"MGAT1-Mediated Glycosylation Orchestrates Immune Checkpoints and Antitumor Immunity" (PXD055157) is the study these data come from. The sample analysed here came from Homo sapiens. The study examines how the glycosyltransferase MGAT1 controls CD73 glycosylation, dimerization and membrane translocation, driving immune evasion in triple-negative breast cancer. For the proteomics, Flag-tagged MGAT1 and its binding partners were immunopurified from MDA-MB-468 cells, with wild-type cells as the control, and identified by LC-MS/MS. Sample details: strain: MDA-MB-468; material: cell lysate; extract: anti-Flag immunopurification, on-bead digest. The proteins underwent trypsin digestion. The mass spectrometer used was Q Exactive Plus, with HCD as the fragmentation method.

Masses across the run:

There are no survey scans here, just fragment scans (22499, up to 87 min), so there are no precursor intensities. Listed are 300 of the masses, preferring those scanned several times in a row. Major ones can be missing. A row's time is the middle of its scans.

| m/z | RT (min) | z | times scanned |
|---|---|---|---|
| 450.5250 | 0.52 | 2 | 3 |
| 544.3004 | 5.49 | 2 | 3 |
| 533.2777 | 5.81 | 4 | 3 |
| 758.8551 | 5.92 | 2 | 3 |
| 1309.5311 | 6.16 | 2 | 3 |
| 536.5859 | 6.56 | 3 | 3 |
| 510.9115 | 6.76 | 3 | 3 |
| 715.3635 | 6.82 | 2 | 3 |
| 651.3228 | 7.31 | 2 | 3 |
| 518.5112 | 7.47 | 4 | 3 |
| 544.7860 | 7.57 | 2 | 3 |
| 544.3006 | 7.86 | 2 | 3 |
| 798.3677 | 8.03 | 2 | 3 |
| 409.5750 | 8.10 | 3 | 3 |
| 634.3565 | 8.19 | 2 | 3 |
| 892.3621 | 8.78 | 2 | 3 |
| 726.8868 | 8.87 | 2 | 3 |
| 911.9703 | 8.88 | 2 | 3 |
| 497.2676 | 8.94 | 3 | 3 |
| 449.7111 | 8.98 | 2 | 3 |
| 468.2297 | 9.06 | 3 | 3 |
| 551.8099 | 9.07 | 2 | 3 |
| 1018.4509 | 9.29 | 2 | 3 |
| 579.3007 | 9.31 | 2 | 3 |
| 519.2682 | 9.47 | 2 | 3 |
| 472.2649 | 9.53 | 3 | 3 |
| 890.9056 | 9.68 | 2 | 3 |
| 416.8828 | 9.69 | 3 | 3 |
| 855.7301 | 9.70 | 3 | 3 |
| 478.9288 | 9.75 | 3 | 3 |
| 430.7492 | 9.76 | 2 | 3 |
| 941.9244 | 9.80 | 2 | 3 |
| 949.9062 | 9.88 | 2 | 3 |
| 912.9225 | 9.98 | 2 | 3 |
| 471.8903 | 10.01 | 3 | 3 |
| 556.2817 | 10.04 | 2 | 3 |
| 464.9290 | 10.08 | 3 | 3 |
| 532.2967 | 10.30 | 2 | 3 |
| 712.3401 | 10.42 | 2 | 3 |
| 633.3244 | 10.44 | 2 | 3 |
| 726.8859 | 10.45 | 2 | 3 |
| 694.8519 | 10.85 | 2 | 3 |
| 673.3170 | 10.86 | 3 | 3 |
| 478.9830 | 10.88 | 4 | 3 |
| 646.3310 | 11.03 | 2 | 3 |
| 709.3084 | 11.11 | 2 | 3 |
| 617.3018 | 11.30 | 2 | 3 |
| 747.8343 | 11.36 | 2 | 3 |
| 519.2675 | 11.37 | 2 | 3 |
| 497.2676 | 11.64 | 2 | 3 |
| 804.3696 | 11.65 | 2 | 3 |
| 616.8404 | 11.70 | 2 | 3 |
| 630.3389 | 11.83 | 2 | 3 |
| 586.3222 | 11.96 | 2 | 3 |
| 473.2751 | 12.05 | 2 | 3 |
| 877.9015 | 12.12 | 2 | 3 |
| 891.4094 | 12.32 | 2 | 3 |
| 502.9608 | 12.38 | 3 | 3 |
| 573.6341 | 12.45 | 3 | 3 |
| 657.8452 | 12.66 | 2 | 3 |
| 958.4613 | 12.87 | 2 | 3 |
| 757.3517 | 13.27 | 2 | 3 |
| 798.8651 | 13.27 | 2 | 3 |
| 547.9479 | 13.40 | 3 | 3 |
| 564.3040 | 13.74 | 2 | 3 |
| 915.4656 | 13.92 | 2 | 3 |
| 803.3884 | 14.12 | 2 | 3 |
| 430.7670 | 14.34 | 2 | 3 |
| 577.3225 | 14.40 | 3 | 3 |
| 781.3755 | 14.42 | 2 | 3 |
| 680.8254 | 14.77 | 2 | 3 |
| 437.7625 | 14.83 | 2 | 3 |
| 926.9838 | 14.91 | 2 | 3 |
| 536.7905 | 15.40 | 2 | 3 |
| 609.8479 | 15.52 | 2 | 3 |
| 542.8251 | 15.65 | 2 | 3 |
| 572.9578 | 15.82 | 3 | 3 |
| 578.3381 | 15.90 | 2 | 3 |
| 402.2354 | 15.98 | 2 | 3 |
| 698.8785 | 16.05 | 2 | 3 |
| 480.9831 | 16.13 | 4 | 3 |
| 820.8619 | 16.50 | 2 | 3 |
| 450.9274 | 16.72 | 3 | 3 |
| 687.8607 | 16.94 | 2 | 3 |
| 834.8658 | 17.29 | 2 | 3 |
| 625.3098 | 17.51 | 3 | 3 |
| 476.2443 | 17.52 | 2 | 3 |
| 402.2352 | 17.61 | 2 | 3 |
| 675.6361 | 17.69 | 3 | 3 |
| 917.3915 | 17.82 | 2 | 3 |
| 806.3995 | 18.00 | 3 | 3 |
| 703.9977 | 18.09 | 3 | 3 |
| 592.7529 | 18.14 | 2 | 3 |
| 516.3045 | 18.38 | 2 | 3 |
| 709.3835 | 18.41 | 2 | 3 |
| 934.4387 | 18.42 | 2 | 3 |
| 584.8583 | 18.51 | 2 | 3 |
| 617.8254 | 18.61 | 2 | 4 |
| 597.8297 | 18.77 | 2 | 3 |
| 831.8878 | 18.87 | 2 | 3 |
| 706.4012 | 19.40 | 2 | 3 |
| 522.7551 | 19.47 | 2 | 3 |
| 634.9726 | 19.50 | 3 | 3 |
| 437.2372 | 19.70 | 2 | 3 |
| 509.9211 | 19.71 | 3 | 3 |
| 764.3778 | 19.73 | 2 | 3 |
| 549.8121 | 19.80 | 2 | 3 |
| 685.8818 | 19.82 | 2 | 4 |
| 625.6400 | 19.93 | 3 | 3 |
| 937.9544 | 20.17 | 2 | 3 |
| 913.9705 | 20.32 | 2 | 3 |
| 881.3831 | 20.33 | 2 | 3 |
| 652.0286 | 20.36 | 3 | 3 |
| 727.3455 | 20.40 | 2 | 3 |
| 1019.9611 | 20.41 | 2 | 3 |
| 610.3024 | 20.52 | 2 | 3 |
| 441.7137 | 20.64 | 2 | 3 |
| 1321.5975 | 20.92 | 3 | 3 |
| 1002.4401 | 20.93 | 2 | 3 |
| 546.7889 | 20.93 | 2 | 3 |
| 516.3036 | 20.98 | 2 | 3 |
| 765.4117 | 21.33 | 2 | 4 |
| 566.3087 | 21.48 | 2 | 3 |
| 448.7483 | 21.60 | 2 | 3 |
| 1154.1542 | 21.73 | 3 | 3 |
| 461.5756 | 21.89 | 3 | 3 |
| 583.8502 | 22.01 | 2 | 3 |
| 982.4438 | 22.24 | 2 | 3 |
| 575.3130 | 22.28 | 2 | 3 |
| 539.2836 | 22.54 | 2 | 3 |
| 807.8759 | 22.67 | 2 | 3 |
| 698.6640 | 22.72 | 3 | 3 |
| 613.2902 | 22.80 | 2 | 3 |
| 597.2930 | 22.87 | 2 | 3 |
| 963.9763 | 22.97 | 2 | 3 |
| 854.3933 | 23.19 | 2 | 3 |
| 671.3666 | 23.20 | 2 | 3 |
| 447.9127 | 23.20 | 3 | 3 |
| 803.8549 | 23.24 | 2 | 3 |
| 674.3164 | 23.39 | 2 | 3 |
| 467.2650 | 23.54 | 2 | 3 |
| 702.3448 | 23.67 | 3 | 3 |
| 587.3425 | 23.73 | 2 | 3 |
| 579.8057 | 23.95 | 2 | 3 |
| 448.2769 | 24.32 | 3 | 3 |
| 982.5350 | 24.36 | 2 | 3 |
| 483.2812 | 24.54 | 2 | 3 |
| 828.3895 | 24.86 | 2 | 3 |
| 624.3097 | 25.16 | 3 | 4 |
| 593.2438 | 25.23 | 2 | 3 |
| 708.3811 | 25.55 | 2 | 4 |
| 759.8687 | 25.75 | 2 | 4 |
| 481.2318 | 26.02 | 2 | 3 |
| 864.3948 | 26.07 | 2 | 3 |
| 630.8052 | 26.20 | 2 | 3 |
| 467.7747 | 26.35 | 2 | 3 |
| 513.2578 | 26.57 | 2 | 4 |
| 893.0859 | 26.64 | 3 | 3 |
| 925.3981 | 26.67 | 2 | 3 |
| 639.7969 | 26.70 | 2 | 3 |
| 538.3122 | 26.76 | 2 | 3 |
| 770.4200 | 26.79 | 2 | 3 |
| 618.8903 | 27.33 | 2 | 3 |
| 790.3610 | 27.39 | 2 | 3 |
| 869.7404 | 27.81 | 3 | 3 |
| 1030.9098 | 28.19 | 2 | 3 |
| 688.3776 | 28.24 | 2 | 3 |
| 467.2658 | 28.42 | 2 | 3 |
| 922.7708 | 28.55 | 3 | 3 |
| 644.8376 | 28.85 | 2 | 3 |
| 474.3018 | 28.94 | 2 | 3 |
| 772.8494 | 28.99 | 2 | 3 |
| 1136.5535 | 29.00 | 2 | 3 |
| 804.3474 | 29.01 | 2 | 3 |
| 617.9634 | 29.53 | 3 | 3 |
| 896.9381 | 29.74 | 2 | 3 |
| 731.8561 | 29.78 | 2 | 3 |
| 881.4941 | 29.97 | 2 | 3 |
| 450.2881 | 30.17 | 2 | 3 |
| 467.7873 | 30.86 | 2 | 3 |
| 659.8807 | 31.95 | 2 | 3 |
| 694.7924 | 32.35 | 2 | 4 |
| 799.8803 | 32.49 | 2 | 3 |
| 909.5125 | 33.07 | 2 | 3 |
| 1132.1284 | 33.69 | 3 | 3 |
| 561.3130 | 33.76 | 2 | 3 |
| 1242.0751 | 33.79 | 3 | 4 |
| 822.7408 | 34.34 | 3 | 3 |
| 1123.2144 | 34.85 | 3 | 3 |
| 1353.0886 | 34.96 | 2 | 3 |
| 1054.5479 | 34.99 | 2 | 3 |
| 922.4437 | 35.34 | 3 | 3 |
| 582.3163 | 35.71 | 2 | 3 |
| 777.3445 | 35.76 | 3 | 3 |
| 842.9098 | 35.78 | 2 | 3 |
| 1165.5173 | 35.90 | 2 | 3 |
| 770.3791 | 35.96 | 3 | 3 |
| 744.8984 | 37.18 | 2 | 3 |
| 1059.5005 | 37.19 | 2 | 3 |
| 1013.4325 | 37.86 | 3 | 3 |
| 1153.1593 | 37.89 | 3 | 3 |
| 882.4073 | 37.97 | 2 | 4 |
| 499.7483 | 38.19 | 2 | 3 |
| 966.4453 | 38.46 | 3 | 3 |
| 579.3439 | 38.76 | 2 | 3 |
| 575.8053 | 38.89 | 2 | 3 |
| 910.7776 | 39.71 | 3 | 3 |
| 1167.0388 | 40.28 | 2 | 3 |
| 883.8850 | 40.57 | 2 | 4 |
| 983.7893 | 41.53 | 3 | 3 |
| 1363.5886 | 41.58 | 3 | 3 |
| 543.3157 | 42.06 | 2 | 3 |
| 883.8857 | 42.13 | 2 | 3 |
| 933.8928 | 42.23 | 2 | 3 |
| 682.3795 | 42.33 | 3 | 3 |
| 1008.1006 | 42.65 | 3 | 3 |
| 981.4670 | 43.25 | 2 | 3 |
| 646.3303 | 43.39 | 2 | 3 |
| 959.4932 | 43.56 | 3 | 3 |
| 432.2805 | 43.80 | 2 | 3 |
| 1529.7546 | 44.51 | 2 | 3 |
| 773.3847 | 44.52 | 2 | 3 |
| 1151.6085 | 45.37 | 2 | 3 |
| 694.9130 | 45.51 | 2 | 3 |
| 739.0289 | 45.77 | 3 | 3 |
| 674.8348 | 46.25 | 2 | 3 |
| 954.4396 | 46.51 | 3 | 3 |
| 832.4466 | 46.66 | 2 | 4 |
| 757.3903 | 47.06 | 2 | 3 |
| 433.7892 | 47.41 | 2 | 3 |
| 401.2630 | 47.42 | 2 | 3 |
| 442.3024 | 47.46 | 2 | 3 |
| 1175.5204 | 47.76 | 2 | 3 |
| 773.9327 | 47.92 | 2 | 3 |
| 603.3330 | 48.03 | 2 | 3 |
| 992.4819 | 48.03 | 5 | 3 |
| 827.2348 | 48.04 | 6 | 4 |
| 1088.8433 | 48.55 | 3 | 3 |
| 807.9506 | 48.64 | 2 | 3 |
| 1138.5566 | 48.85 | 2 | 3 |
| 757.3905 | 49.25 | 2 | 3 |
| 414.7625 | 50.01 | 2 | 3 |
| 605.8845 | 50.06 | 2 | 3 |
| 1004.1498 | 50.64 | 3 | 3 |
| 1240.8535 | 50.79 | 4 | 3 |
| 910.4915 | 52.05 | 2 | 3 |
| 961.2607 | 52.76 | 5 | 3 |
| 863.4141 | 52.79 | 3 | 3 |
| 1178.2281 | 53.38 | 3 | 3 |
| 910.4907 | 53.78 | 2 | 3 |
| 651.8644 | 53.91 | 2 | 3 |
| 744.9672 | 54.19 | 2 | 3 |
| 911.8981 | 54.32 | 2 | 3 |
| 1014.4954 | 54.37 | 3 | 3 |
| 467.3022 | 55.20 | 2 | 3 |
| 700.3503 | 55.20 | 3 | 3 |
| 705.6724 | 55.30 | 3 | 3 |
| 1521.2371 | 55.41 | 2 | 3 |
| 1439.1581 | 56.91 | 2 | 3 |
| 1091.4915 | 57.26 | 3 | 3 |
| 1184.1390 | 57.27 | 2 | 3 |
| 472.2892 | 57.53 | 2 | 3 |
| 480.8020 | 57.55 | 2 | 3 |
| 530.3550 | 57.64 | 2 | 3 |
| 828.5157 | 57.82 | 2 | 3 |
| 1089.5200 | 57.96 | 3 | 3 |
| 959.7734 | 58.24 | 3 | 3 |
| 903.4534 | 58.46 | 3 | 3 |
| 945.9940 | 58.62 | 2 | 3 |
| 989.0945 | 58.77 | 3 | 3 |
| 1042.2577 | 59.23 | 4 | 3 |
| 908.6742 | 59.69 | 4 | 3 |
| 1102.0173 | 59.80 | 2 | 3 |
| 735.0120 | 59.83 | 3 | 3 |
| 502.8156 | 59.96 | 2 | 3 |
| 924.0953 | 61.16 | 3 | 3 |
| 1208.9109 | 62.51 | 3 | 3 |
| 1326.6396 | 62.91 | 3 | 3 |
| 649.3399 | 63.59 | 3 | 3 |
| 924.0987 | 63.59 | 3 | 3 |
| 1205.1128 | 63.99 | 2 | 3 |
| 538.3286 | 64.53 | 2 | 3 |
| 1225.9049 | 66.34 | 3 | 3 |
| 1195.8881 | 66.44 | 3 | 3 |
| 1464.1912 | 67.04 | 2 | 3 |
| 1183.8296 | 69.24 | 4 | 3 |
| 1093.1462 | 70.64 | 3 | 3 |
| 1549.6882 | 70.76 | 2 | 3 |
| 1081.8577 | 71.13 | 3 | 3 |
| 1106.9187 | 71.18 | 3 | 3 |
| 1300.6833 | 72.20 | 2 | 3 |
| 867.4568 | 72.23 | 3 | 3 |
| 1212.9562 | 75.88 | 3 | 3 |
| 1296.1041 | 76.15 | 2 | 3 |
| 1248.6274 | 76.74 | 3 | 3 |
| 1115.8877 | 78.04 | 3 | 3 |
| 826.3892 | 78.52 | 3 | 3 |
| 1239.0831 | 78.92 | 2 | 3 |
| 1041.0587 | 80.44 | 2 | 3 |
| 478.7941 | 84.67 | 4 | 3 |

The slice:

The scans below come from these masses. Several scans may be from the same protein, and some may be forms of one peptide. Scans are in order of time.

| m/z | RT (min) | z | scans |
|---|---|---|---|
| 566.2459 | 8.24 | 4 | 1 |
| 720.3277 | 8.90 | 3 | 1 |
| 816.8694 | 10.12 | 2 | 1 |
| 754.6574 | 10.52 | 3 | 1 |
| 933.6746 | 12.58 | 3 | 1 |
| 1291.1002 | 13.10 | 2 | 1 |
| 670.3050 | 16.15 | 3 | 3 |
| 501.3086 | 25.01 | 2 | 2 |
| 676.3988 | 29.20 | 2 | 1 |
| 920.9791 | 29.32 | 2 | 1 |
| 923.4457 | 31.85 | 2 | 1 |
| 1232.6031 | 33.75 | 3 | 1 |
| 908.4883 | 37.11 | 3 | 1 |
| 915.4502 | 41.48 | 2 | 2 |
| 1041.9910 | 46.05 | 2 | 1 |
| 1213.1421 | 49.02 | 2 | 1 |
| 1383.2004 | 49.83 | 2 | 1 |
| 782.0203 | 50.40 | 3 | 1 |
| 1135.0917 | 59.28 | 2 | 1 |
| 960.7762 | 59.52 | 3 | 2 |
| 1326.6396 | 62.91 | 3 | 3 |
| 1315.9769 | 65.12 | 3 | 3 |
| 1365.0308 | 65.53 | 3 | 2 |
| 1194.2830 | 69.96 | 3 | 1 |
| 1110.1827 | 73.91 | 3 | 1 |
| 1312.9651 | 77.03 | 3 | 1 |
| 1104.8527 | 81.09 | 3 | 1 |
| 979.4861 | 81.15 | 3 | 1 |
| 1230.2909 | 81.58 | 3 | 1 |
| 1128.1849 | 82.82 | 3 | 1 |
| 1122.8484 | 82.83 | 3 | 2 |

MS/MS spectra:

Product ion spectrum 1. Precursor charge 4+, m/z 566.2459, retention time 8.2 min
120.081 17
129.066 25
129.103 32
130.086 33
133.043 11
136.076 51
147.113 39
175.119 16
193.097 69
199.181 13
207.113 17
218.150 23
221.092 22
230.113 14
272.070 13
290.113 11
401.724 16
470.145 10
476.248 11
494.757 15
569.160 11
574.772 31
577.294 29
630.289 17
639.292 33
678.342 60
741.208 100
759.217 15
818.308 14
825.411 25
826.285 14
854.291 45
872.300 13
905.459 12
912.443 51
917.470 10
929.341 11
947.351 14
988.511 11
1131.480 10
Best candidate: SFSANMMEESEM[Oxidation]C[Carbamidomethyl]AVPGGLAK
How sure: doubtful, 35%
Lower-ranked matches: SFSANMM[Oxidation]EESEMC[Carbamidomethyl]AVPGGLAK [doubtful, 10%]; SFSANM[Oxidation]MEESEMC[Carbamidomethyl]AVPGGLAK [doubtful, 10%]
The doubt is over which residue is modified.
Peak annotations for the leading candidate: 147.113 -> y1; 130.086 -> y1-NH3; 129.103 -> y1-H2O; 574.772 -> y11++; 218.150 -> y2; 120.081 -> F immonium; 207.113 -> a2; 133.043 -> C(cam) immonium; 1131.480 -> prec++
Probably mixed in: GYSFTTTAER [z=2] - 175.119 -> y1; 221.092 -> b2; 476.248 -> y4; 577.294 -> y5; 678.342 -> y6; 825.411 -> y7; 912.443 -> y8

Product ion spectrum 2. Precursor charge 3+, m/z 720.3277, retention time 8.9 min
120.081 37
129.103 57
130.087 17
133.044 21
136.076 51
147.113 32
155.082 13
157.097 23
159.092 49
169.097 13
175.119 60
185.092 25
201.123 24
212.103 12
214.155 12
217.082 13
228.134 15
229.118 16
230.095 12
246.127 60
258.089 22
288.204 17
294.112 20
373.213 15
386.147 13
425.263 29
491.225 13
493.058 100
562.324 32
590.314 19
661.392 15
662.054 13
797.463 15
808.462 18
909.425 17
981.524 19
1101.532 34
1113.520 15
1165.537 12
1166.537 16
Best candidate: PC[Carbamidomethyl]QYEAESEEQFVHHIR
How sure: confident, 99%
Lower-ranked matches: -
Peak annotations: 175.119 -> y1; 136.076 -> Y immonium; 120.081 -> F immonium; 562.324 -> y4; 425.263 -> y3; 258.089 -> b2; 133.044 -> C(cam) immonium; 808.462 -> y6; 288.204 -> y2; 661.392 -> y5; 386.147 -> b3; 230.095 -> a2

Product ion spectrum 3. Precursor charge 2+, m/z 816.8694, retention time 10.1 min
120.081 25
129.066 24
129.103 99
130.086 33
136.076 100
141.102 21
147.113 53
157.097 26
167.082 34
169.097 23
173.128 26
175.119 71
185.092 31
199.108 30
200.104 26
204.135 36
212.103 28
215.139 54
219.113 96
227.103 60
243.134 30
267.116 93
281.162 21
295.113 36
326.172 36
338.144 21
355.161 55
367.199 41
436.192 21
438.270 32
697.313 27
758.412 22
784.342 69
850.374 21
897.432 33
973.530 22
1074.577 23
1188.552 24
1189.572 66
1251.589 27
Best candidate: YMSPEQISSQDYGK
How sure: confident, 99%
Lower-ranked matches: -
Peak annotations: 136.076 -> Y immonium; 129.103 -> y1-H2O; 267.116 -> a2; 784.342 -> y7; 355.161 -> int. PEQ; 147.113 -> y1; 367.199 -> y3; 204.135 -> y2; 295.113 -> b2; 897.432 -> y8; 130.086 -> y1-NH3; 1251.589 -> y11; 697.313 -> y6

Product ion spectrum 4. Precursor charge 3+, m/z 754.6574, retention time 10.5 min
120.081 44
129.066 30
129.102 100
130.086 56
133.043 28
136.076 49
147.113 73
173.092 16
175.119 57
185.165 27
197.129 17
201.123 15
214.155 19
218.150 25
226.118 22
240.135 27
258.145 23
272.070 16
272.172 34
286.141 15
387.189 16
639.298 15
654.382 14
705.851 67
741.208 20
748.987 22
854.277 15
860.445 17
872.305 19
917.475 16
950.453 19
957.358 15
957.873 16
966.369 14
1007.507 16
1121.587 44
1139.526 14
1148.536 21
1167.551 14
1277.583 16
Best candidate: SFSANMMEESEM[Oxidation]C[Carbamidomethyl]AVPGGLAK
How sure: tentative, 40%
Lower-ranked matches: SFSANMM[Oxidation]EESEMC[Carbamidomethyl]AVPGGLAK [doubtful, 10%]; SFSANM[Oxidation]MEESEMC[Carbamidomethyl]AVPGGLAK [doubtful, 10%]
The doubt is over which residue is modified.
Peak annotations for the leading candidate: 129.102 -> y1-H2O; 147.113 -> y1; 130.086 -> y1-NH3; 120.081 -> F immonium; 133.043 -> C(cam) immonium; 218.150 -> y2; 748.987 -> prec-NH3+++; 1148.536 -> y11; 201.123 -> y2-NH3

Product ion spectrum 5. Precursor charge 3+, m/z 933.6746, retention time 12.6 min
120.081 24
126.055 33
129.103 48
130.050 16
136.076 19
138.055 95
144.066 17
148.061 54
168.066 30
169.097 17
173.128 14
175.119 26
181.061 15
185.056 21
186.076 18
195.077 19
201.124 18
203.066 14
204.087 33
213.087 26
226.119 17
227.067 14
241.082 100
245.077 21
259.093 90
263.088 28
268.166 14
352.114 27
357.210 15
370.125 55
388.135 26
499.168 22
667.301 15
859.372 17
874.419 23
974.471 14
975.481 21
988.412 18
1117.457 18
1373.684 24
Best candidate: KVEEEDEEEEEEEEEEEEEEDE
How sure: fairly confident, 90%
Lower-ranked matches: -
Peak annotations: 148.061 -> y1; 263.088 -> y2; 245.077 -> y2-H2O; 1117.457 -> b9; 988.412 -> b8; 859.372 -> b7; 130.050 -> y1-H2O; 357.210 -> b3

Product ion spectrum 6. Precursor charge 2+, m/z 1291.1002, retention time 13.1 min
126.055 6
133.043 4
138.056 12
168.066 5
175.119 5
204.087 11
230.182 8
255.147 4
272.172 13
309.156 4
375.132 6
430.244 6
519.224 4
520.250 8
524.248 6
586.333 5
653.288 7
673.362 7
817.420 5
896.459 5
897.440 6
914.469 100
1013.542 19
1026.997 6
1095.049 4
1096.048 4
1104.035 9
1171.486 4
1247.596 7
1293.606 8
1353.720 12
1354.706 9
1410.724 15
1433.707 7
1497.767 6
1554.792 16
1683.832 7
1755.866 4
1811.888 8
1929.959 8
Best candidate: VDC[Carbamidomethyl]PGPGSGAEGSGPGSVVPGSSGVGTPR
How sure: confident, 99%
Lower-ranked matches: -
Peak annotations: 914.469 -> y10; 1013.542 -> y11; 1554.792 -> y18; 1410.724 -> y16; 272.172 -> y2; 1353.720 -> y15; 1104.035 -> y26++; 1811.888 -> y21; 673.362 -> y7; 1683.832 -> y19; 430.244 -> y4; 897.440 -> y10-NH3; 1497.767 -> y17; 1026.997 -> y24++; 375.132 -> b3; 175.119 -> y1; 817.420 -> y9; 586.333 -> y6; 896.459 -> y10-H2O; 133.043 -> C(cam) immonium; 255.147 -> y2-NH3; 309.156 -> int. PGPG; 1171.486 -> b13; 1095.049 -> y26-H2O++

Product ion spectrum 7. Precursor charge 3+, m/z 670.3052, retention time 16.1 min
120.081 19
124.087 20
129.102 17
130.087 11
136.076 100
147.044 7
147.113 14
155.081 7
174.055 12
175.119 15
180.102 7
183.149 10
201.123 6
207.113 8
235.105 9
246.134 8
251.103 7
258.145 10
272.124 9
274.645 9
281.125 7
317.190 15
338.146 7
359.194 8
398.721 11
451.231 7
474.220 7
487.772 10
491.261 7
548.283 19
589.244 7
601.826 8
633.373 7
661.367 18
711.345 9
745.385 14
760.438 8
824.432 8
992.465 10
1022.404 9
Best candidate: no peptide assigned

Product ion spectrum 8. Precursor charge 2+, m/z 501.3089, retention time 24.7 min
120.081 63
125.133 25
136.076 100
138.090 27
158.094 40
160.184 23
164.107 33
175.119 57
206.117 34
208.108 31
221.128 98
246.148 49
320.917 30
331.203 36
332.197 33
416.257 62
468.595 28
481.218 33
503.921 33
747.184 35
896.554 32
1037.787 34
Best candidate: TKVSVAQLR
How sure: tentative, 40%
Lower-ranked matches: -
Peak annotations: 416.257 -> b4; 175.119 -> y1; 158.094 -> y1-NH3

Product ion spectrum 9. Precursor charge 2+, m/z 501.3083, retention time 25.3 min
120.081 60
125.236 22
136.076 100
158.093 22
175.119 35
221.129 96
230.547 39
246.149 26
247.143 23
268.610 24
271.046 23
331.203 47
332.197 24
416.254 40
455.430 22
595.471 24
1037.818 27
Best candidate: TKVSVAQLR
How sure: tentative, 40%
Lower-ranked matches: -
Peak annotations: 416.254 -> b4; 175.119 -> y1; 158.093 -> y1-NH3

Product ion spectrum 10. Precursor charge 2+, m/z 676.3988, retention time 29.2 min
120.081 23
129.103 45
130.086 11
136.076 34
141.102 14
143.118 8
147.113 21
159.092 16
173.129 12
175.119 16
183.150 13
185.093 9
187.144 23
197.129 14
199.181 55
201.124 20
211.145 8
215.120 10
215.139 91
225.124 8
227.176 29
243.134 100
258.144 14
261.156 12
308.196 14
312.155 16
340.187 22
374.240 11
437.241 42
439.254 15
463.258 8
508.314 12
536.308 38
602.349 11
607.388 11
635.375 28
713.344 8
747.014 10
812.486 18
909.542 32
Best candidate: IELSPPIEVVQK
How sure: confident, 99%
Lower-ranked matches: -
Peak annotations: 243.134 -> b2; 215.139 -> a2; 129.103 -> y1-H2O; 437.241 -> int. PPIE; 536.308 -> int. PPIEV; 909.542 -> y8; 635.375 -> int. PPIEVV; 340.187 -> int. PIE; 147.113 -> y1; 812.486 -> y7; 439.254 -> int. PIEV; 308.196 -> int. PPI; 258.144 -> y2-NH3; 374.240 -> y3; 602.349 -> y5; 130.086 -> y1-NH3; 225.124 -> b2-H2O

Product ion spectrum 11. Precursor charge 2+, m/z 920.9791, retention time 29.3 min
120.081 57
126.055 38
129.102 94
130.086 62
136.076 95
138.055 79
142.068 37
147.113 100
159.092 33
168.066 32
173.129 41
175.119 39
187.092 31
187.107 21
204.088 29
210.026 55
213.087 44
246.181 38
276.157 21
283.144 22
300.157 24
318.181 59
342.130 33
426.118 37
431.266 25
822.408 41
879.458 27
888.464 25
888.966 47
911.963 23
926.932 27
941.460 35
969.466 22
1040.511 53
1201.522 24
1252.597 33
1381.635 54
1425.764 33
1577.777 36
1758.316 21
Best candidate: VSLDVNH[Carbamidomethyl]FAPDELTVK
How sure: leaning, 65%
Lower-ranked matches: VSLD[Carbamidomethyl]VNHFAPDELTVK [doubtful, 5%]
The doubt is over which residue is modified.
Peak annotations for the leading candidate: 147.113 -> y1; 129.102 -> y1-H2O; 130.086 -> y1-NH3; 120.081 -> F immonium; 1381.635 -> b12; 1040.511 -> b9; 822.408 -> b7; 246.181 -> y2; 342.130 -> int. PDE; 1252.597 -> b11; 911.963 -> prec-H2O++; 187.107 -> b2

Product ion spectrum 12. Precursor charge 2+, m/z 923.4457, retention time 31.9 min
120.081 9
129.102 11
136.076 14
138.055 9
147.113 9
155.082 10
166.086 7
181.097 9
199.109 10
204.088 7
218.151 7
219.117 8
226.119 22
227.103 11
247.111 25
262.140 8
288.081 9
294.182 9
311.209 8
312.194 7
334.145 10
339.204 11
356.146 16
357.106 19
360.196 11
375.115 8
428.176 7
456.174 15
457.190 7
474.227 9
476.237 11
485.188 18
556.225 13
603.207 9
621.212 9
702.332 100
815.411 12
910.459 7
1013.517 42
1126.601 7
Best candidate: DGDSVM[Oxidation]VLPTIPEEEAK
How sure: confident, 99%
Lower-ranked matches: -
Peak annotations: 702.332 -> y6; 1013.517 -> y9; 247.111 -> int. VM[Oxidation]; 357.106 -> b4-H2O; 485.188 -> int. PEEE; 356.146 -> int. PEE; 456.174 -> b5-H2O; 556.225 -> int. PEEEA; 815.411 -> y7; 227.103 -> int. PE; 129.102 -> y1-H2O; 476.237 -> y4; 360.196 -> int. M[Oxidation]VL; 334.145 -> int. SVM[Oxidation]; 199.109 -> int. PT; 294.182 -> int. LPT-H2O; 181.097 -> int. PT-H2O; 603.207 -> b6-H2O; 288.081 -> b3; 147.113 -> y1; 375.115 -> b4; 219.117 -> int. VM[Oxidation]-CO; 218.151 -> y2; 1126.601 -> y10; 312.194 -> int. LPT

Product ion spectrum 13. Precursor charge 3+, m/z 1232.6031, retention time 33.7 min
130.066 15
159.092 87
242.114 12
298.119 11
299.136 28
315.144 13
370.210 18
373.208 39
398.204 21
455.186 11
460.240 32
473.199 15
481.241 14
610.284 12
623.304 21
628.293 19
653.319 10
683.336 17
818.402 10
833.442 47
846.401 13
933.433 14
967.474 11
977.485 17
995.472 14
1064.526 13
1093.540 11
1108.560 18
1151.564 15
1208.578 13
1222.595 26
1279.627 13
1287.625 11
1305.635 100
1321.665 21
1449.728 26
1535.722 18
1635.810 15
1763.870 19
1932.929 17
Best candidate: not identified

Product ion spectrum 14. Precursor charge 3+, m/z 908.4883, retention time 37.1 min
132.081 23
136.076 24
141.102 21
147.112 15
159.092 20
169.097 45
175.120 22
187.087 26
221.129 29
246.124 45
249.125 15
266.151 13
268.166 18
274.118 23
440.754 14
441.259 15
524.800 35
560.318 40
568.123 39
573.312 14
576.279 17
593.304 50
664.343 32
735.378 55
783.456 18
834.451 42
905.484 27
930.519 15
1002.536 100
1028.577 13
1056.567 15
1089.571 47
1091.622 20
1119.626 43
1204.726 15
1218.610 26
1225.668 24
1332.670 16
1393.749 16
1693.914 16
Best candidate: SWPGYVRPLPPAAIESPAVAAPAYSR
How sure: fairly confident, 90%
Lower-ranked matches: -
Peak annotations: 1002.536 -> y10; 735.378 -> y7; 593.304 -> y5; 1089.571 -> y11; 246.124 -> a2; 169.097 -> int. PA; 834.451 -> y8; 664.343 -> y6; 905.484 -> y9; 1218.610 -> y12; 1225.668 -> y24++; 136.076 -> Y immonium; 274.118 -> b2; 175.120 -> y1; 141.102 -> int. PA-CO; 159.092 -> W immonium; 268.166 -> int. PAV; 576.279 -> y5-NH3; 1056.567 -> b9; 930.519 -> y19-H2O++; 573.312 -> int. PGYVR; 266.151 -> int. PPA

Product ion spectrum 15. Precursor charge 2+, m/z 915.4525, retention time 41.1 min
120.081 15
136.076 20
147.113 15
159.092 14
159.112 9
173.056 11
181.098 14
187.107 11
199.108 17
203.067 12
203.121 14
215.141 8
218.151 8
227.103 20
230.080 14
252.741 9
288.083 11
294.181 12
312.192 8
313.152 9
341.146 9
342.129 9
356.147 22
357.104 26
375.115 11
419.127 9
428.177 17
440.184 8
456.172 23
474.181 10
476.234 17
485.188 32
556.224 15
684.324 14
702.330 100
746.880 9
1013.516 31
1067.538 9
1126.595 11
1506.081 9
Compared with scan 12, this peptide measures about 15.99 Da lighter. The peaks in common include that scan's b3, b4, y1, y2, y4, y6, y9 and y10.
Best candidate: DGDSVMVLPTIPEEEAK
How sure: confident, 99%
Lower-ranked matches: -
Peak annotations: 702.330 -> y6; 485.188 -> int. PEEE; 1013.516 -> y9; 357.104 -> b4-H2O; 456.172 -> b5-H2O; 356.147 -> int. PEE; 227.103 -> int. PE; 476.234 -> y4; 199.108 -> int. PT; 556.224 -> int. PEEEA; 147.113 -> y1; 181.098 -> int. PT-H2O; 684.324 -> y6-H2O; 294.181 -> int. LPT-H2O; 203.067 -> int. DS; 187.107 -> int. SV; 375.115 -> b4; 288.083 -> b3; 173.056 -> b2; 1126.595 -> y10; 474.181 -> b5; 159.112 -> int. SV-CO; 312.192 -> int. LPT; 218.151 -> y2; 215.141 -> int. TI

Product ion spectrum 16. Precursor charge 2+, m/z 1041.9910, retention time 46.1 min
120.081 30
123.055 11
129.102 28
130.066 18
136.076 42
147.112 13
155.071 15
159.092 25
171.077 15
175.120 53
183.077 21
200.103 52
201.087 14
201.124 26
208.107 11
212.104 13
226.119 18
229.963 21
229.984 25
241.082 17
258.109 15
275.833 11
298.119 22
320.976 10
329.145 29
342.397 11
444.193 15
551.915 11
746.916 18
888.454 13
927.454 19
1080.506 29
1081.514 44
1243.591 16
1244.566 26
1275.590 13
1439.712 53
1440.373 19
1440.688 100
Best candidate: AQEWQPVYPMSQ[Deamidated]LSFDR
How sure: leaning, 70%
Lower-ranked matches: AQEWQPVYPMSQLSFDR via the M+1 peak [doubtful, 10%]
The extra dalton could be deamidation or an isotope peak.
Peak annotations for the leading candidate: 1440.688 -> y12; 175.120 -> y1; 200.103 -> b2; 1081.514 -> y9; 136.076 -> Y immonium; 120.081 -> F immonium; 329.145 -> b3; 1244.566 -> y10; 201.124 -> int. LS; 159.092 -> W immonium; 183.077 -> b2-NH3; 226.119 -> int. QP; 258.109 -> int. QE

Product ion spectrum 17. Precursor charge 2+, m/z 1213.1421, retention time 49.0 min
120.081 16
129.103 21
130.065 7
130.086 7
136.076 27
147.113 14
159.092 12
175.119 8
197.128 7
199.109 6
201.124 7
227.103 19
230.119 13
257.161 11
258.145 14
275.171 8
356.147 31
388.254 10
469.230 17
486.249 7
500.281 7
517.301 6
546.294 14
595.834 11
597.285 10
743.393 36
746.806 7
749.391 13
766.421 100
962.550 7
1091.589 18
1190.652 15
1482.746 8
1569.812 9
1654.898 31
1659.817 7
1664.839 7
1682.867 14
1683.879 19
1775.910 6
Best candidate: RLGPGGLDPVEVYESLPEELQK
How sure: confident, 99%
Lower-ranked matches: -
Peak annotations: 766.421 -> b8; 743.393 -> y6; 356.147 -> int. PEE; 136.076 -> Y immonium; 129.103 -> y1-H2O; 227.103 -> int. PE; 1683.879 -> b16 iso1; 1091.589 -> b11; 469.230 -> int. LPEE; 1190.652 -> b12; 147.113 -> y1; 258.145 -> y2-NH3; 546.294 -> b11++; 1682.867 -> b16; 749.391 -> b8-NH3; 257.161 -> y2-H2O; 595.834 -> b12++; 388.254 -> y3; 597.285 -> int. PEELQ; 1569.812 -> b15; 1482.746 -> b14; 275.171 -> y2; 1664.839 -> b16-H2O; 1659.817 -> y14; 130.086 -> y1-NH3; 197.128 -> int. PV; 962.550 -> b10; 500.281 -> y4-NH3; 201.124 -> int. SL; 517.301 -> y4; 199.109 -> int. PE-CO

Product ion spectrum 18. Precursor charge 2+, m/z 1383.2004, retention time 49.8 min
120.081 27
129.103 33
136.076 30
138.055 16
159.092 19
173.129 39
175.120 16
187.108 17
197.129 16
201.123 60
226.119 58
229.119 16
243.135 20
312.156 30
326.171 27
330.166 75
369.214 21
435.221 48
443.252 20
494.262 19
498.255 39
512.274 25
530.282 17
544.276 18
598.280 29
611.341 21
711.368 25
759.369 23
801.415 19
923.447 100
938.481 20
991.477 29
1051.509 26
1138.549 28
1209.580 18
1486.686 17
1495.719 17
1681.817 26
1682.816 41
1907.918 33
Best candidate: SLELSVVEPQPVFEASGAPDIYSSNK via the M+2 peak
How sure: leaning, 80%
Lower-ranked matches: SLELSVVEPQ[Deamidated]PVFEASGAPDIYSSNK via the M+1 peak [doubtful, 10%]
The extra dalton could be deamidation or an isotope peak.
Peak annotations for the leading candidate: 923.447 -> y8; 330.166 -> b3; 201.123 -> b2; 226.119 -> int. PQ; 435.221 -> y4; 1682.816 -> y16 iso1; 173.129 -> a2; 129.103 -> y1-H2O; 136.076 -> Y immonium; 312.156 -> b3-H2O; 598.280 -> y5; 1138.549 -> y11; 120.081 -> F immonium; 326.171 -> int. VEP; 1051.509 -> y10; 1681.817 -> y16; 711.368 -> y6; 512.274 -> b5-H2O; 611.341 -> b6-H2O; 443.252 -> b4; 243.135 -> int. LE; 1209.580 -> y12; 544.276 -> int. PVFEA; 187.108 -> int. SV; 530.282 -> b5; 229.119 -> int. VE; 197.129 -> int. PV

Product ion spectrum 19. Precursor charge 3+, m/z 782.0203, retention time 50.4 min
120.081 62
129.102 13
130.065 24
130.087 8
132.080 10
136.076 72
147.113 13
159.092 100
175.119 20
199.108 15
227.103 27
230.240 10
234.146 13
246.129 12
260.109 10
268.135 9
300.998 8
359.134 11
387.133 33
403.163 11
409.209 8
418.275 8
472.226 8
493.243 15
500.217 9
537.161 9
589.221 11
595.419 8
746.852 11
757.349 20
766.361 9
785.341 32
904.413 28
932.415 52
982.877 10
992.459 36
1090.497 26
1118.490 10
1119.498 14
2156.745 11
Best candidate: DDRDSPVFWYAPEC[Carbamidomethyl]LMQSK
How sure: confident, 99%
Lower-ranked matches: -
Peak annotations: 159.092 -> W immonium; 136.076 -> Y immonium; 120.081 -> F immonium; 932.415 -> b8; 992.459 -> y8; 387.133 -> int. PEC[Carbamidomethyl]; 785.341 -> b7; 904.413 -> a8; 227.103 -> int. PE; 1090.497 -> a9; 757.349 -> a7; 199.108 -> int. PE-CO; 493.243 -> y4; 1119.498 -> b9 iso1; 147.113 -> y1; 234.146 -> y2; 129.102 -> y1-H2O; 589.221 -> b5; 403.163 -> int. EC[Carbamidomethyl]L; 1118.490 -> b9; 500.217 -> int. PEC[Carbamidomethyl]L; 766.361 -> y6; 130.087 -> y1-NH3

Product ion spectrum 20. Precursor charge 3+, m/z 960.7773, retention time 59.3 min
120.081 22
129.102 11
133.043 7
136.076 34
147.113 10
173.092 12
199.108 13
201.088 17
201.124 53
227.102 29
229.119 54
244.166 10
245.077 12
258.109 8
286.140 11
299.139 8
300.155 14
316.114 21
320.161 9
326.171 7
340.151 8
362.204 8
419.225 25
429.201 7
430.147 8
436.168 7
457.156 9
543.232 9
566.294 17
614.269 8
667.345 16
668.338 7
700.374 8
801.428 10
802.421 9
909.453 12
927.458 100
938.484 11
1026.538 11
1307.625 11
Best candidate: VEAEDVGVYYC[Carbamidomethyl]ANLQELPYTFGGGTK
How sure: fairly confident, 90%
Lower-ranked matches: -
Peak annotations: 927.458 -> y9; 229.119 -> b2; 201.124 -> a2; 136.076 -> Y immonium; 419.225 -> y5; 120.081 -> F immonium; 316.114 -> int. AED; 566.294 -> y6; 201.088 -> int. EA; 667.345 -> y7; 300.155 -> b3; 909.453 -> y9-H2O; 245.077 -> int. ED; 173.092 -> y4-NH3++; 129.102 -> y1-H2O; 147.113 -> y1; 320.161 -> int. GVY; 362.204 -> y4; 258.109 -> int. QE; 429.201 -> b4; 133.043 -> C(cam) immonium

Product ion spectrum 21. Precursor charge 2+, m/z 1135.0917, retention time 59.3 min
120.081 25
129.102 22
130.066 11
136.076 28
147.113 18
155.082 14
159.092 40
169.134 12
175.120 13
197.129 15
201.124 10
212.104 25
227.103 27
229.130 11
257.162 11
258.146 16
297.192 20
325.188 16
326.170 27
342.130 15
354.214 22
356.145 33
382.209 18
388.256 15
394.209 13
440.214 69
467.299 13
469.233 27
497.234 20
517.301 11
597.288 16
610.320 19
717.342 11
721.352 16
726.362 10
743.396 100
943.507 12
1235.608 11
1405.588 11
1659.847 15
Against scan 17, this peptide measures about 156.10 Da lighter. Recurring here: scan 17's y1, y3, y4, y6 and y14. Shifted by that mass: that scan's b8 to 610.320 (b7 here).
Best candidate: LGPGGLDPVEVYESLPEELQK
How sure: fairly confident, 90%
Lower-ranked matches: -
Peak annotations: 743.396 -> y6; 440.214 -> int. PGGLD; 356.145 -> int. PEE; 136.076 -> Y immonium; 469.233 -> int. LPEE; 326.170 -> int. LDP; 212.104 -> int. GPG; 129.102 -> y1-H2O; 354.214 -> a5; 297.192 -> a4; 610.320 -> b7; 147.113 -> y1; 382.209 -> b5; 325.188 -> b4; 258.146 -> y2-NH3; 597.288 -> int. PEELQ; 1659.847 -> y14; 388.256 -> y3; 943.507 -> y8; 1235.608 -> y10; 257.162 -> y2-H2O; 717.342 -> int. PVEVYE; 517.301 -> y4; 726.362 -> y6-NH3

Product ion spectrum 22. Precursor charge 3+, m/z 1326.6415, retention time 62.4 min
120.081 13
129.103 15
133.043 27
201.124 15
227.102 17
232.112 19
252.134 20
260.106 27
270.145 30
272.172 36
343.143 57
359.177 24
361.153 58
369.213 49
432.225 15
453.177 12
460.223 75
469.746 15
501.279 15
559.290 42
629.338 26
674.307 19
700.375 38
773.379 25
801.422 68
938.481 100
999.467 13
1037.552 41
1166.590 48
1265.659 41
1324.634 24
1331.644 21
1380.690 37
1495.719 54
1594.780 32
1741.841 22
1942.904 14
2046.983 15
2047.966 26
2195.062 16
Best candidate: VTC[Carbamidomethyl]VVVDISKDDPEVQFSW[Dioxidation]FVDDVEVHTAQTQPR
How sure: fairly confident, 85%
Lower-ranked matches: -
Peak annotations: 938.481 -> y8; 460.223 -> b4; 801.422 -> y7; 361.153 -> b3; 343.143 -> b3-H2O; 1495.719 -> y13; 1166.590 -> y10; 559.290 -> b5; 1265.659 -> y11; 1037.552 -> y9; 700.375 -> y6; 1380.690 -> y12; 272.172 -> y2; 1594.780 -> y14; 133.043 -> C(cam) immonium; 260.106 -> int. C[Carbamidomethyl]V; 629.338 -> y5; 773.379 -> b7; 359.177 -> int. C[Carbamidomethyl]VV; 1741.841 -> y15; 1331.644 -> b12; 232.112 -> int. C[Carbamidomethyl]V-CO; 227.102 -> int. PE; 432.225 -> a4; 201.124 -> b2; 501.279 -> y4; 469.746 -> y8++; 1942.904 -> y16-NH3; 120.081 -> F immonium; 453.177 -> int. FSW[Dioxidation]

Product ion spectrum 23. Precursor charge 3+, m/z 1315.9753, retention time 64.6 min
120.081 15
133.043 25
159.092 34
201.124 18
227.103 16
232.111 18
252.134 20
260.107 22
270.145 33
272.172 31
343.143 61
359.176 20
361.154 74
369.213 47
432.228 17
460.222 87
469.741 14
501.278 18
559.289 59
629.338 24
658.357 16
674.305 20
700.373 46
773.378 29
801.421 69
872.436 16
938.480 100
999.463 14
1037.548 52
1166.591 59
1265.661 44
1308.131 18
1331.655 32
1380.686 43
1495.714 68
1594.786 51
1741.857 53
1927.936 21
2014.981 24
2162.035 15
Relative to scan 22, the neutral mass is about 32.00 Da lighter. Recurring here: that scan's y8++, y9, y10, y11, y12, y13, y14 and y15.
Best candidate: VTC[Carbamidomethyl]VVVDISKDDPEVQFSWFVDDVEVHTAQTQPR
How sure: confident, 99%
Lower-ranked matches: -
Peak annotations: 938.480 -> y8; 460.222 -> b4; 361.154 -> b3; 801.421 -> y7; 1495.714 -> y13; 343.143 -> b3-H2O; 559.289 -> b5; 1166.591 -> y10; 1741.857 -> y15; 1037.548 -> y9; 1594.786 -> y14; 700.373 -> y6; 1265.661 -> y11; 1380.686 -> y12; 159.092 -> W immonium; 1331.655 -> b12; 272.172 -> y2; 133.043 -> C(cam) immonium; 629.338 -> y5; 260.107 -> int. C[Carbamidomethyl]V; 1927.936 -> y16; 359.176 -> int. C[Carbamidomethyl]VV; 1308.131 -> y22++; 501.278 -> y4; 232.111 -> int. C[Carbamidomethyl]V-CO; 201.124 -> b2; 432.228 -> a4; 658.357 -> b6; 227.103 -> int. PE; 2162.035 -> y18; 120.081 -> F immonium; 999.463 -> y17-NH3++; 469.741 -> y8++

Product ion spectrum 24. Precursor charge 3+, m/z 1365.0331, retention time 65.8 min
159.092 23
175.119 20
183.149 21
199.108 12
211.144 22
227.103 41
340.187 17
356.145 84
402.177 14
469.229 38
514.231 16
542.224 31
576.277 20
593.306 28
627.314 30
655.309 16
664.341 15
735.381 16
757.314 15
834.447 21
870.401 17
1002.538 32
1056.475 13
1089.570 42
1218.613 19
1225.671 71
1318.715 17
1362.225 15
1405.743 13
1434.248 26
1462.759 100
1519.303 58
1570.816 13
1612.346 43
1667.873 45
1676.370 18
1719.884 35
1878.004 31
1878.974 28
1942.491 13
Compared with scan 14, this peptide measures about 1369.63 Da heavier. The peaks in common include scan 14's y5, y6, y7, y8, y10, y11, y12 and y24++.
Best candidate: LPEEWSQWLGGSSWPGYVRPLPPAAIESPAVAAPAYSR
How sure: confident, 99%
Lower-ranked matches: -
Peak annotations: 1462.759 -> y29++; 356.145 -> int. PEE; 1225.671 -> y24++; 1519.303 -> y30++; 1667.873 -> y17; 1612.346 -> y31++; 1089.570 -> y11; 227.103 -> int. PE; 469.229 -> b4; 1719.884 -> y33++; 1002.538 -> y10; 542.224 -> int. PEEW; 1878.004 -> y19; 627.314 -> a5; 593.306 -> y5; 1434.248 -> y28++; 159.092 -> W immonium; 211.144 -> b2; 183.149 -> a2; 834.447 -> y8; 175.119 -> y1; 576.277 -> y5-NH3; 1218.613 -> y12; 1676.370 -> y32++; 1318.715 -> y25++; 870.401 -> b7; 340.187 -> b3; 655.309 -> b5; 735.381 -> y7; 757.314 -> int. PEEWSQ; 1362.225 -> y26++; 664.341 -> y6; 402.177 -> int. WSQ; 1056.475 -> b8; 1405.743 -> y27++; 1570.816 -> y16; 199.108 -> int. PE-CO

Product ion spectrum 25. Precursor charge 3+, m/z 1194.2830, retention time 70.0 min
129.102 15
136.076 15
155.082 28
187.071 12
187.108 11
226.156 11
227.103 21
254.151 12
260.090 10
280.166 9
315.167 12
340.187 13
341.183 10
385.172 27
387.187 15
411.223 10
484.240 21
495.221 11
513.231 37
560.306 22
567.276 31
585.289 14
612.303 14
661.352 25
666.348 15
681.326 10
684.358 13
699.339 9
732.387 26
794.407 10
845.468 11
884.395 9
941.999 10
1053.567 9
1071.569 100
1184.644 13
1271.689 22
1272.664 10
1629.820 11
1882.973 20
Best candidate: GEETGIDVTLPTGEVTVPGVSGDVSLPEIATGGLEGK
How sure: fairly confident, 90%
Lower-ranked matches: -
Peak annotations: 1071.569 -> y11; 513.231 -> int. PGVSGD; 155.082 -> int. PG; 385.172 -> int. PTGE; 732.387 -> y8; 661.352 -> y7; 1271.689 -> y13; 560.306 -> y6; 484.240 -> int. PTGEV; 227.103 -> int. PE; 1882.973 -> y20; 387.187 -> int. TGID; 129.102 -> y1-H2O; 585.289 -> int. PTGEVT; 1184.644 -> y12; 340.187 -> int. LPE; 254.151 -> int. VPG; 187.071 -> b2; 315.167 -> y3-H2O; 1629.820 -> y17; 845.468 -> y9; 187.108 -> y2-NH3; 941.999 -> y20++; 411.223 -> int. PEIA; 341.183 -> int. PGVS; 260.090 -> int. SGD; 884.395 -> b9-H2O; 1053.567 -> y11-H2O

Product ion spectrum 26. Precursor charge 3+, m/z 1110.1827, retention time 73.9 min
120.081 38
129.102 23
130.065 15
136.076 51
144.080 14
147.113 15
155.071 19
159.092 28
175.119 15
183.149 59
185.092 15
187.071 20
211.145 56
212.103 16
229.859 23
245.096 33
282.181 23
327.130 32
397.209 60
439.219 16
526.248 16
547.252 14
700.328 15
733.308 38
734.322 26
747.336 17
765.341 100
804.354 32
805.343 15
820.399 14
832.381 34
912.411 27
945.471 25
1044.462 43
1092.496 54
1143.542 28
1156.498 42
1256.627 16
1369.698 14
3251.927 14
Best candidate: DPVPSGFSAGEVLIPLADEYDPM[Oxidation]FPNDYEK
How sure: fairly confident, 90%
Lower-ranked matches: -
Peak annotations: 765.341 -> y6; 397.209 -> int. PLAD; 1092.496 -> y9-CH4SO; 136.076 -> Y immonium; 1044.462 -> b11; 1156.498 -> y9; 120.081 -> F immonium; 327.130 -> int. PND; 912.411 -> y7; 282.181 -> int. PLA; 129.102 -> y1-H2O; 747.336 -> y6-H2O; 1256.627 -> b13; 439.219 -> y3; 526.248 -> int. PLADE; 700.328 -> b7; 185.092 -> a2; 147.113 -> y1; 1369.698 -> b14; 547.252 -> int. PSGFSA

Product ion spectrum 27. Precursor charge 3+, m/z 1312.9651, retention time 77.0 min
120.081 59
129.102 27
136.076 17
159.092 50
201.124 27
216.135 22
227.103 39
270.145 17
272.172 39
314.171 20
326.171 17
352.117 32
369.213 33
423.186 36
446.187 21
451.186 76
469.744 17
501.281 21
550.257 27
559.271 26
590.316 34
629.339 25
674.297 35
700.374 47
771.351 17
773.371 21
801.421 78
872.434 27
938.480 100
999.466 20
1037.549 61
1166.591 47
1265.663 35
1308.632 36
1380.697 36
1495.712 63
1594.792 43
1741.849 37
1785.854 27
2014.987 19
Compared with scan 23, the neutral mass is about 9.03 Da lighter. Recurring here: that scan's y8++, y9, y10, y11, y12, y13, y14 and y15. Moved by the same mass: scan 23's b3 to 352.117, b4 to 451.186, b5 to 550.257.
Best candidate: VTC[Trioxidation]VVVDISKDDPEVQFSWFVDDVEVHTAQTQPR
How sure: fairly confident, 90%
Lower-ranked matches: -
Peak annotations: 938.480 -> y8; 801.421 -> y7; 451.186 -> b4; 1495.712 -> y13; 1037.549 -> y9; 120.081 -> F immonium; 159.092 -> W immonium; 700.374 -> y6; 1166.591 -> y10; 1594.792 -> y14; 272.172 -> y2; 227.103 -> int. PE; 1741.849 -> y15; 1380.697 -> y12; 1265.663 -> y11; 352.117 -> b3; 550.257 -> b5; 201.124 -> b2; 629.339 -> y5; 216.135 -> int. SK; 501.281 -> y4; 446.187 -> int. SKDD; 314.171 -> int. VVD; 999.466 -> y17-NH3++; 469.744 -> y8++; 326.171 -> int. PEV

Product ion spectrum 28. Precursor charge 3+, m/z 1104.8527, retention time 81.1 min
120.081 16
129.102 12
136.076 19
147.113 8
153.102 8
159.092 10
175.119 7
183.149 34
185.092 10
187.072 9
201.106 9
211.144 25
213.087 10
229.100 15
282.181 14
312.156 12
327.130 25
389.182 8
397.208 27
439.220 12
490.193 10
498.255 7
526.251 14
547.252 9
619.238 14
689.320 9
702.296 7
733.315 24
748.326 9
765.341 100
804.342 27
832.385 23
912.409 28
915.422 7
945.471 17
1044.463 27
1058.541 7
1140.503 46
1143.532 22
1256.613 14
Against scan 26, the neutral mass is about 15.99 Da lighter. Recurring here: that scan's b11, b13, y1, y3, y6 and y7. Moved by the same mass: scan 26's y9 to 1140.503.
Best candidate: DPVPSGFSAGEVLIPLADEYDPMFPNDYEK
How sure: fairly confident, 90%
Lower-ranked matches: -
Peak annotations: 765.341 -> y6; 1140.503 -> y9; 183.149 -> int. IP-CO; 912.409 -> y7; 1044.463 -> b11; 397.208 -> int. PLAD; 211.144 -> int. IP; 327.130 -> int. PND; 1143.532 -> b12; 136.076 -> Y immonium; 120.081 -> F immonium; 229.100 -> int. PM; 1256.613 -> b13; 619.238 -> int. PNDYE; 282.181 -> int. PLA; 526.251 -> int. PLADE; 312.156 -> b3; 129.102 -> y1-H2O; 439.220 -> y3; 213.087 -> b2; 490.193 -> int. PNDY; 185.092 -> a2; 201.106 -> int. PM-CO; 547.252 -> int. PSGFSA; 187.072 -> int. GE; 147.113 -> y1; 389.182 -> int. PSGF; 702.296 -> int. PMFPND; 915.422 -> b10

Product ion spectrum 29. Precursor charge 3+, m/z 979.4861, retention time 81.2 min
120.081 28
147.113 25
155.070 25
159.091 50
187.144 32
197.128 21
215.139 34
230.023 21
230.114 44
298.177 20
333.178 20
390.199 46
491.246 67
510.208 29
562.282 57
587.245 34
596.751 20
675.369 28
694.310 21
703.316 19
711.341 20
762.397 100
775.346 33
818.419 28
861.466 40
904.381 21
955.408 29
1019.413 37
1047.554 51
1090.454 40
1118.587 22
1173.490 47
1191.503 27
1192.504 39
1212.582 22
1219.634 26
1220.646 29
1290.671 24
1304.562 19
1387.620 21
Best candidate: RM[Oxidation]QDLDEDATLTQLATAWVSLATGGEK
How sure: confident, 99%
Lower-ranked matches: -
Peak annotations: 762.397 -> y8; 491.246 -> y5; 562.282 -> y6; 1047.554 -> y10; 159.091 -> W immonium; 1173.490 -> b10-H2O; 390.199 -> y4; 230.114 -> int. TQ; 861.466 -> y9; 1090.454 -> b9; 1192.504 -> b10 iso1; 1019.413 -> b8; 587.245 -> b10-H2O++; 215.139 -> int. TL; 775.346 -> b6; 187.144 -> int. TL-CO; 510.208 -> b8++; 1220.646 -> y12 iso1; 955.408 -> b8-CH4SO; 675.369 -> y7; 1191.503 -> b10; 1219.634 -> y12; 147.113 -> y1; 1290.671 -> y13; 1118.587 -> y11; 1387.620 -> b12-H2O; 694.310 -> b12-H2O++; 904.381 -> b7; 197.128 -> int. TL-H2O; 333.178 -> y3; 711.341 -> b6-CH4SO; 703.316 -> b12++; 1304.562 -> b11

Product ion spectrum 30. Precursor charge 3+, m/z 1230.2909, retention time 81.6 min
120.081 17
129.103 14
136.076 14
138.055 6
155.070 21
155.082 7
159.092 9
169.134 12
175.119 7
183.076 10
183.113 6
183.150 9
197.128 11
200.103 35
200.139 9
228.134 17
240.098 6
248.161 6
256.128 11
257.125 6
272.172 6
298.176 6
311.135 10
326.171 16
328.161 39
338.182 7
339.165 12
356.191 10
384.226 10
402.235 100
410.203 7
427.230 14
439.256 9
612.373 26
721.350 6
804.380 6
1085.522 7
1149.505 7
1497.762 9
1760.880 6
Best candidate: AQQVQAPVELYSDWLTVGHVDEFMSFVPIPGTK
How sure: tentative, 60%
Lower-ranked matches: -
Peak annotations: 402.235 -> y4; 328.161 -> b3; 200.103 -> b2; 612.373 -> y6; 120.081 -> F immonium; 228.134 -> int. QV; 326.171 -> int. PVE; 136.076 -> Y immonium; 129.103 -> y1-H2O; 427.230 -> b4; 169.134 -> int. PV-CO; 197.128 -> int. PV; 256.128 -> int. PGT; 183.076 -> b2-NH3; 311.135 -> b3-NH3; 384.226 -> y4-H2O; 356.191 -> int. QQV; 200.139 -> int. QV-CO; 439.256 -> int. PVEL; 159.092 -> W immonium; 155.082 -> int. PG; 410.203 -> b4-NH3; 1760.880 -> y16; 248.161 -> y2; 257.125 -> int. QQ; 298.176 -> y6-NH3++

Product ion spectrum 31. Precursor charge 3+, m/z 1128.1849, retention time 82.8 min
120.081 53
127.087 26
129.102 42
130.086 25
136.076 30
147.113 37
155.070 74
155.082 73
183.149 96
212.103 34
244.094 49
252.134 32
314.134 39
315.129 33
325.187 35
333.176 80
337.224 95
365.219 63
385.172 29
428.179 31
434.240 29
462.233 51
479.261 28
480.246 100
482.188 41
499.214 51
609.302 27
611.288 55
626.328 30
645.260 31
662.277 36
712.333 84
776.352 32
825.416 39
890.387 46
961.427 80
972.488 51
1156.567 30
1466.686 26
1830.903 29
Best candidate: NPTDAYLDAMMNEAPGPINFTM[Oxidation]FLTMFGEK
How sure: tentative, 50%
Lower-ranked matches: NPTDAYLDAMM[Oxidation]NEAPGPINFTMFLTMFGEK [doubtful, 25%]; NPTDAYLDAM[Oxidation]MNEAPGPINFTMFLTMFGEK [doubtful, 10%]
The doubt is over which residue is modified.
Peak annotations for the leading candidate: 480.246 -> y4; 712.333 -> y6; 961.427 -> b9; 333.176 -> y3; 155.082 -> int. PG; 365.219 -> int. PGPI; 611.288 -> y5; 120.081 -> F immonium; 462.233 -> y4-H2O; 972.488 -> y8; 499.214 -> b5; 244.094 -> int. NE; 890.387 -> b8; 129.102 -> y1-H2O; 482.188 -> b5-NH3; 825.416 -> y7; 314.134 -> int. PTD; 147.113 -> y1; 662.277 -> b6; 325.187 -> int. PIN; 212.103 -> b2; 315.129 -> int. NEA; 252.134 -> int. PGP; 428.179 -> b4; 1156.567 -> y10-CH4SO; 136.076 -> Y immonium; 626.328 -> int. PGPINF; 385.172 -> int. PTDA; 479.261 -> int. PGPIN; 127.087 -> int. PG-CO; 130.086 -> y1-NH3

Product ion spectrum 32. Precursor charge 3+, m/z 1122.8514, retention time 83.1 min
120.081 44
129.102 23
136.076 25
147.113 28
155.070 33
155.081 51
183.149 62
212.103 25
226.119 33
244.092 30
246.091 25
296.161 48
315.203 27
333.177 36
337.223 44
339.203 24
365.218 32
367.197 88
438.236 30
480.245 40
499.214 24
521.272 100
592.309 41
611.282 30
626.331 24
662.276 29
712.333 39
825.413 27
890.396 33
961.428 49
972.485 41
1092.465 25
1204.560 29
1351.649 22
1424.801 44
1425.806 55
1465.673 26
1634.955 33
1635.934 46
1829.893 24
Best candidate: NPTDAYLDAMMNEAPGPINFTMFLTMFGEK
How sure: confident, 99%
Lower-ranked matches: -
Peak annotations: 155.081 -> int. PG; 961.428 -> b9; 120.081 -> F immonium; 972.485 -> y8; 480.245 -> y4; 712.333 -> y6; 333.177 -> y3; 226.119 -> int. APG; 890.396 -> b8; 365.218 -> int. PGPI; 244.092 -> int. NE; 611.282 -> y5; 662.276 -> b6; 1204.560 -> y10; 147.113 -> y1; 825.413 -> y7; 1465.673 -> y12; 136.076 -> Y immonium; 1092.465 -> b10; 212.103 -> b2; 246.091 -> int. MN; 626.331 -> int. PGPINF; 499.214 -> b5; 1829.893 -> y16; 129.102 -> y1-H2O; 1351.649 -> y11

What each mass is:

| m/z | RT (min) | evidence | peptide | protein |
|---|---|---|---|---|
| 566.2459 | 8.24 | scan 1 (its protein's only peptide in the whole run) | SFSANMMEESEM[Oxidation]C[Carbamidomethyl]AVPGGLAK (only a guess) | XIRP2, if the peptide is right (rests on one peptide) |
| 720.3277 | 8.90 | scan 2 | PC[Carbamidomethyl]QYEAESEEQFVHHIR | REST |
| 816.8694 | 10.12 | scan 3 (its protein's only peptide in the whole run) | YMSPEQISSQDYGK | EIF2AK2 (rests on one peptide) |
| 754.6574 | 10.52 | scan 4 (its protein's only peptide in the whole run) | SFSANMMEESEM[Oxidation]C[Carbamidomethyl]AVPGGLAK (only a guess) | XIRP2, if the peptide is right (rests on one peptide) |
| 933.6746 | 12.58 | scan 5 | KVEEEDEEEEEEEEEEEEEEDE | HMGB3 |
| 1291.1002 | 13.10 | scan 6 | VDC[Carbamidomethyl]PGPGSGAEGSGPGSVVPGSSGVGTPR | TAF4 |
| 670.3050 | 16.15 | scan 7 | unknown | - |
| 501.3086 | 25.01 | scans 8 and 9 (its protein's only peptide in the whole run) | TKVSVAQLR (only a guess) | SVIL, if the peptide is right (rests on one peptide) |
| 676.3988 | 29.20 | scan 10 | IELSPPIEVVQK | REST |
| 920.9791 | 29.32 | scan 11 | VSLDVNH[Carbamidomethyl]FAPDELTVK (uncertain) | HSPB1, if the peptide is right |
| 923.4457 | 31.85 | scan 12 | DGDSVM[Oxidation]VLPTIPEEEAK | PRDX6 |
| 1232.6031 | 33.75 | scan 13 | unknown | - |
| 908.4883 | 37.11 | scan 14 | SWPGYVRPLPPAAIESPAVAAPAYSR | HSPB1 |
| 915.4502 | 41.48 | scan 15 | DGDSVMVLPTIPEEEAK | PRDX6 |
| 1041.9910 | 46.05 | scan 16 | AQEWQPVYPMSQ[Deamidated]LSFDR (uncertain) | JAK1, if the peptide is right |
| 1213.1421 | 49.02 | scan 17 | RLGPGGLDPVEVYESLPEELQK | CDC37 |
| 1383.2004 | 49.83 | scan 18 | SLELSVVEPQPVFEASGAPDIYSSNK via the M+2 peak (uncertain) | REST |
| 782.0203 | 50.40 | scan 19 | DDRDSPVFWYAPEC[Carbamidomethyl]LMQSK | JAK1 |
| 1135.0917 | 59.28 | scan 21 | LGPGGLDPVEVYESLPEELQK | CDC37 |
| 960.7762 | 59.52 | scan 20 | VEAEDVGVYYC[Carbamidomethyl]ANLQELPYTFGGGTK | - |
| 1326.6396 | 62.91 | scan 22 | VTC[Carbamidomethyl]VVVDISKDDPEVQFSW[Dioxidation]FVDDVEVHTAQTQPR | - |
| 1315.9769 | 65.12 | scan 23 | VTC[Carbamidomethyl]VVVDISKDDPEVQFSWFVDDVEVHTAQTQPR | - |
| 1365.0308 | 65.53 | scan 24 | LPEEWSQWLGGSSWPGYVRPLPPAAIESPAVAAPAYSR | HSPB1 |
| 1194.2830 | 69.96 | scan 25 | GEETGIDVTLPTGEVTVPGVSGDVSLPEIATGGLEGK | AHNAK |
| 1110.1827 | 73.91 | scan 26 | DPVPSGFSAGEVLIPLADEYDPM[Oxidation]FPNDYEK | RBM17 |
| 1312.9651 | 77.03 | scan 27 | VTC[Trioxidation]VVVDISKDDPEVQFSWFVDDVEVHTAQTQPR | - |
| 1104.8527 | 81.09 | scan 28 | DPVPSGFSAGEVLIPLADEYDPMFPNDYEK | RBM17 |
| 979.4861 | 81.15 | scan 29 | RM[Oxidation]QDLDEDATLTQLATAWVSLATGGEK | COPE |
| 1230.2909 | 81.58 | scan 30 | AQQVQAPVELYSDWLTVGHVDEFMSFVPIPGTK (uncertain) | PADI2, if the peptide is right |
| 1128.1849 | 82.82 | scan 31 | NPTDAYLDAMMNEAPGPINFTM[Oxidation]FLTMFGEK (site uncertain) | MYL12B |
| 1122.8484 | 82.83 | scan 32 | NPTDAYLDAMMNEAPGPINFTMFLTMFGEK | MYL12B |

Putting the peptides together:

- Scans 2, 10 and 18: 3 peptides of RE1-silencing transcription factor (REST, Q13127). These scans cover residues 113-138, 163-179 and 763-774 of its 1097 residues.
- Scans 14 and 24: 2 peptides of Heat shock protein beta-1 (HSPB1, P04792). These scans cover residues 38-75 of its 205 residues. Scan 11 may belong here too.
- Scans 17 and 21: 2 peptides of Hsp90 co-chaperone Cdc37 (CDC37, Q16543). These scans cover residues 286-307 of its 378 residues.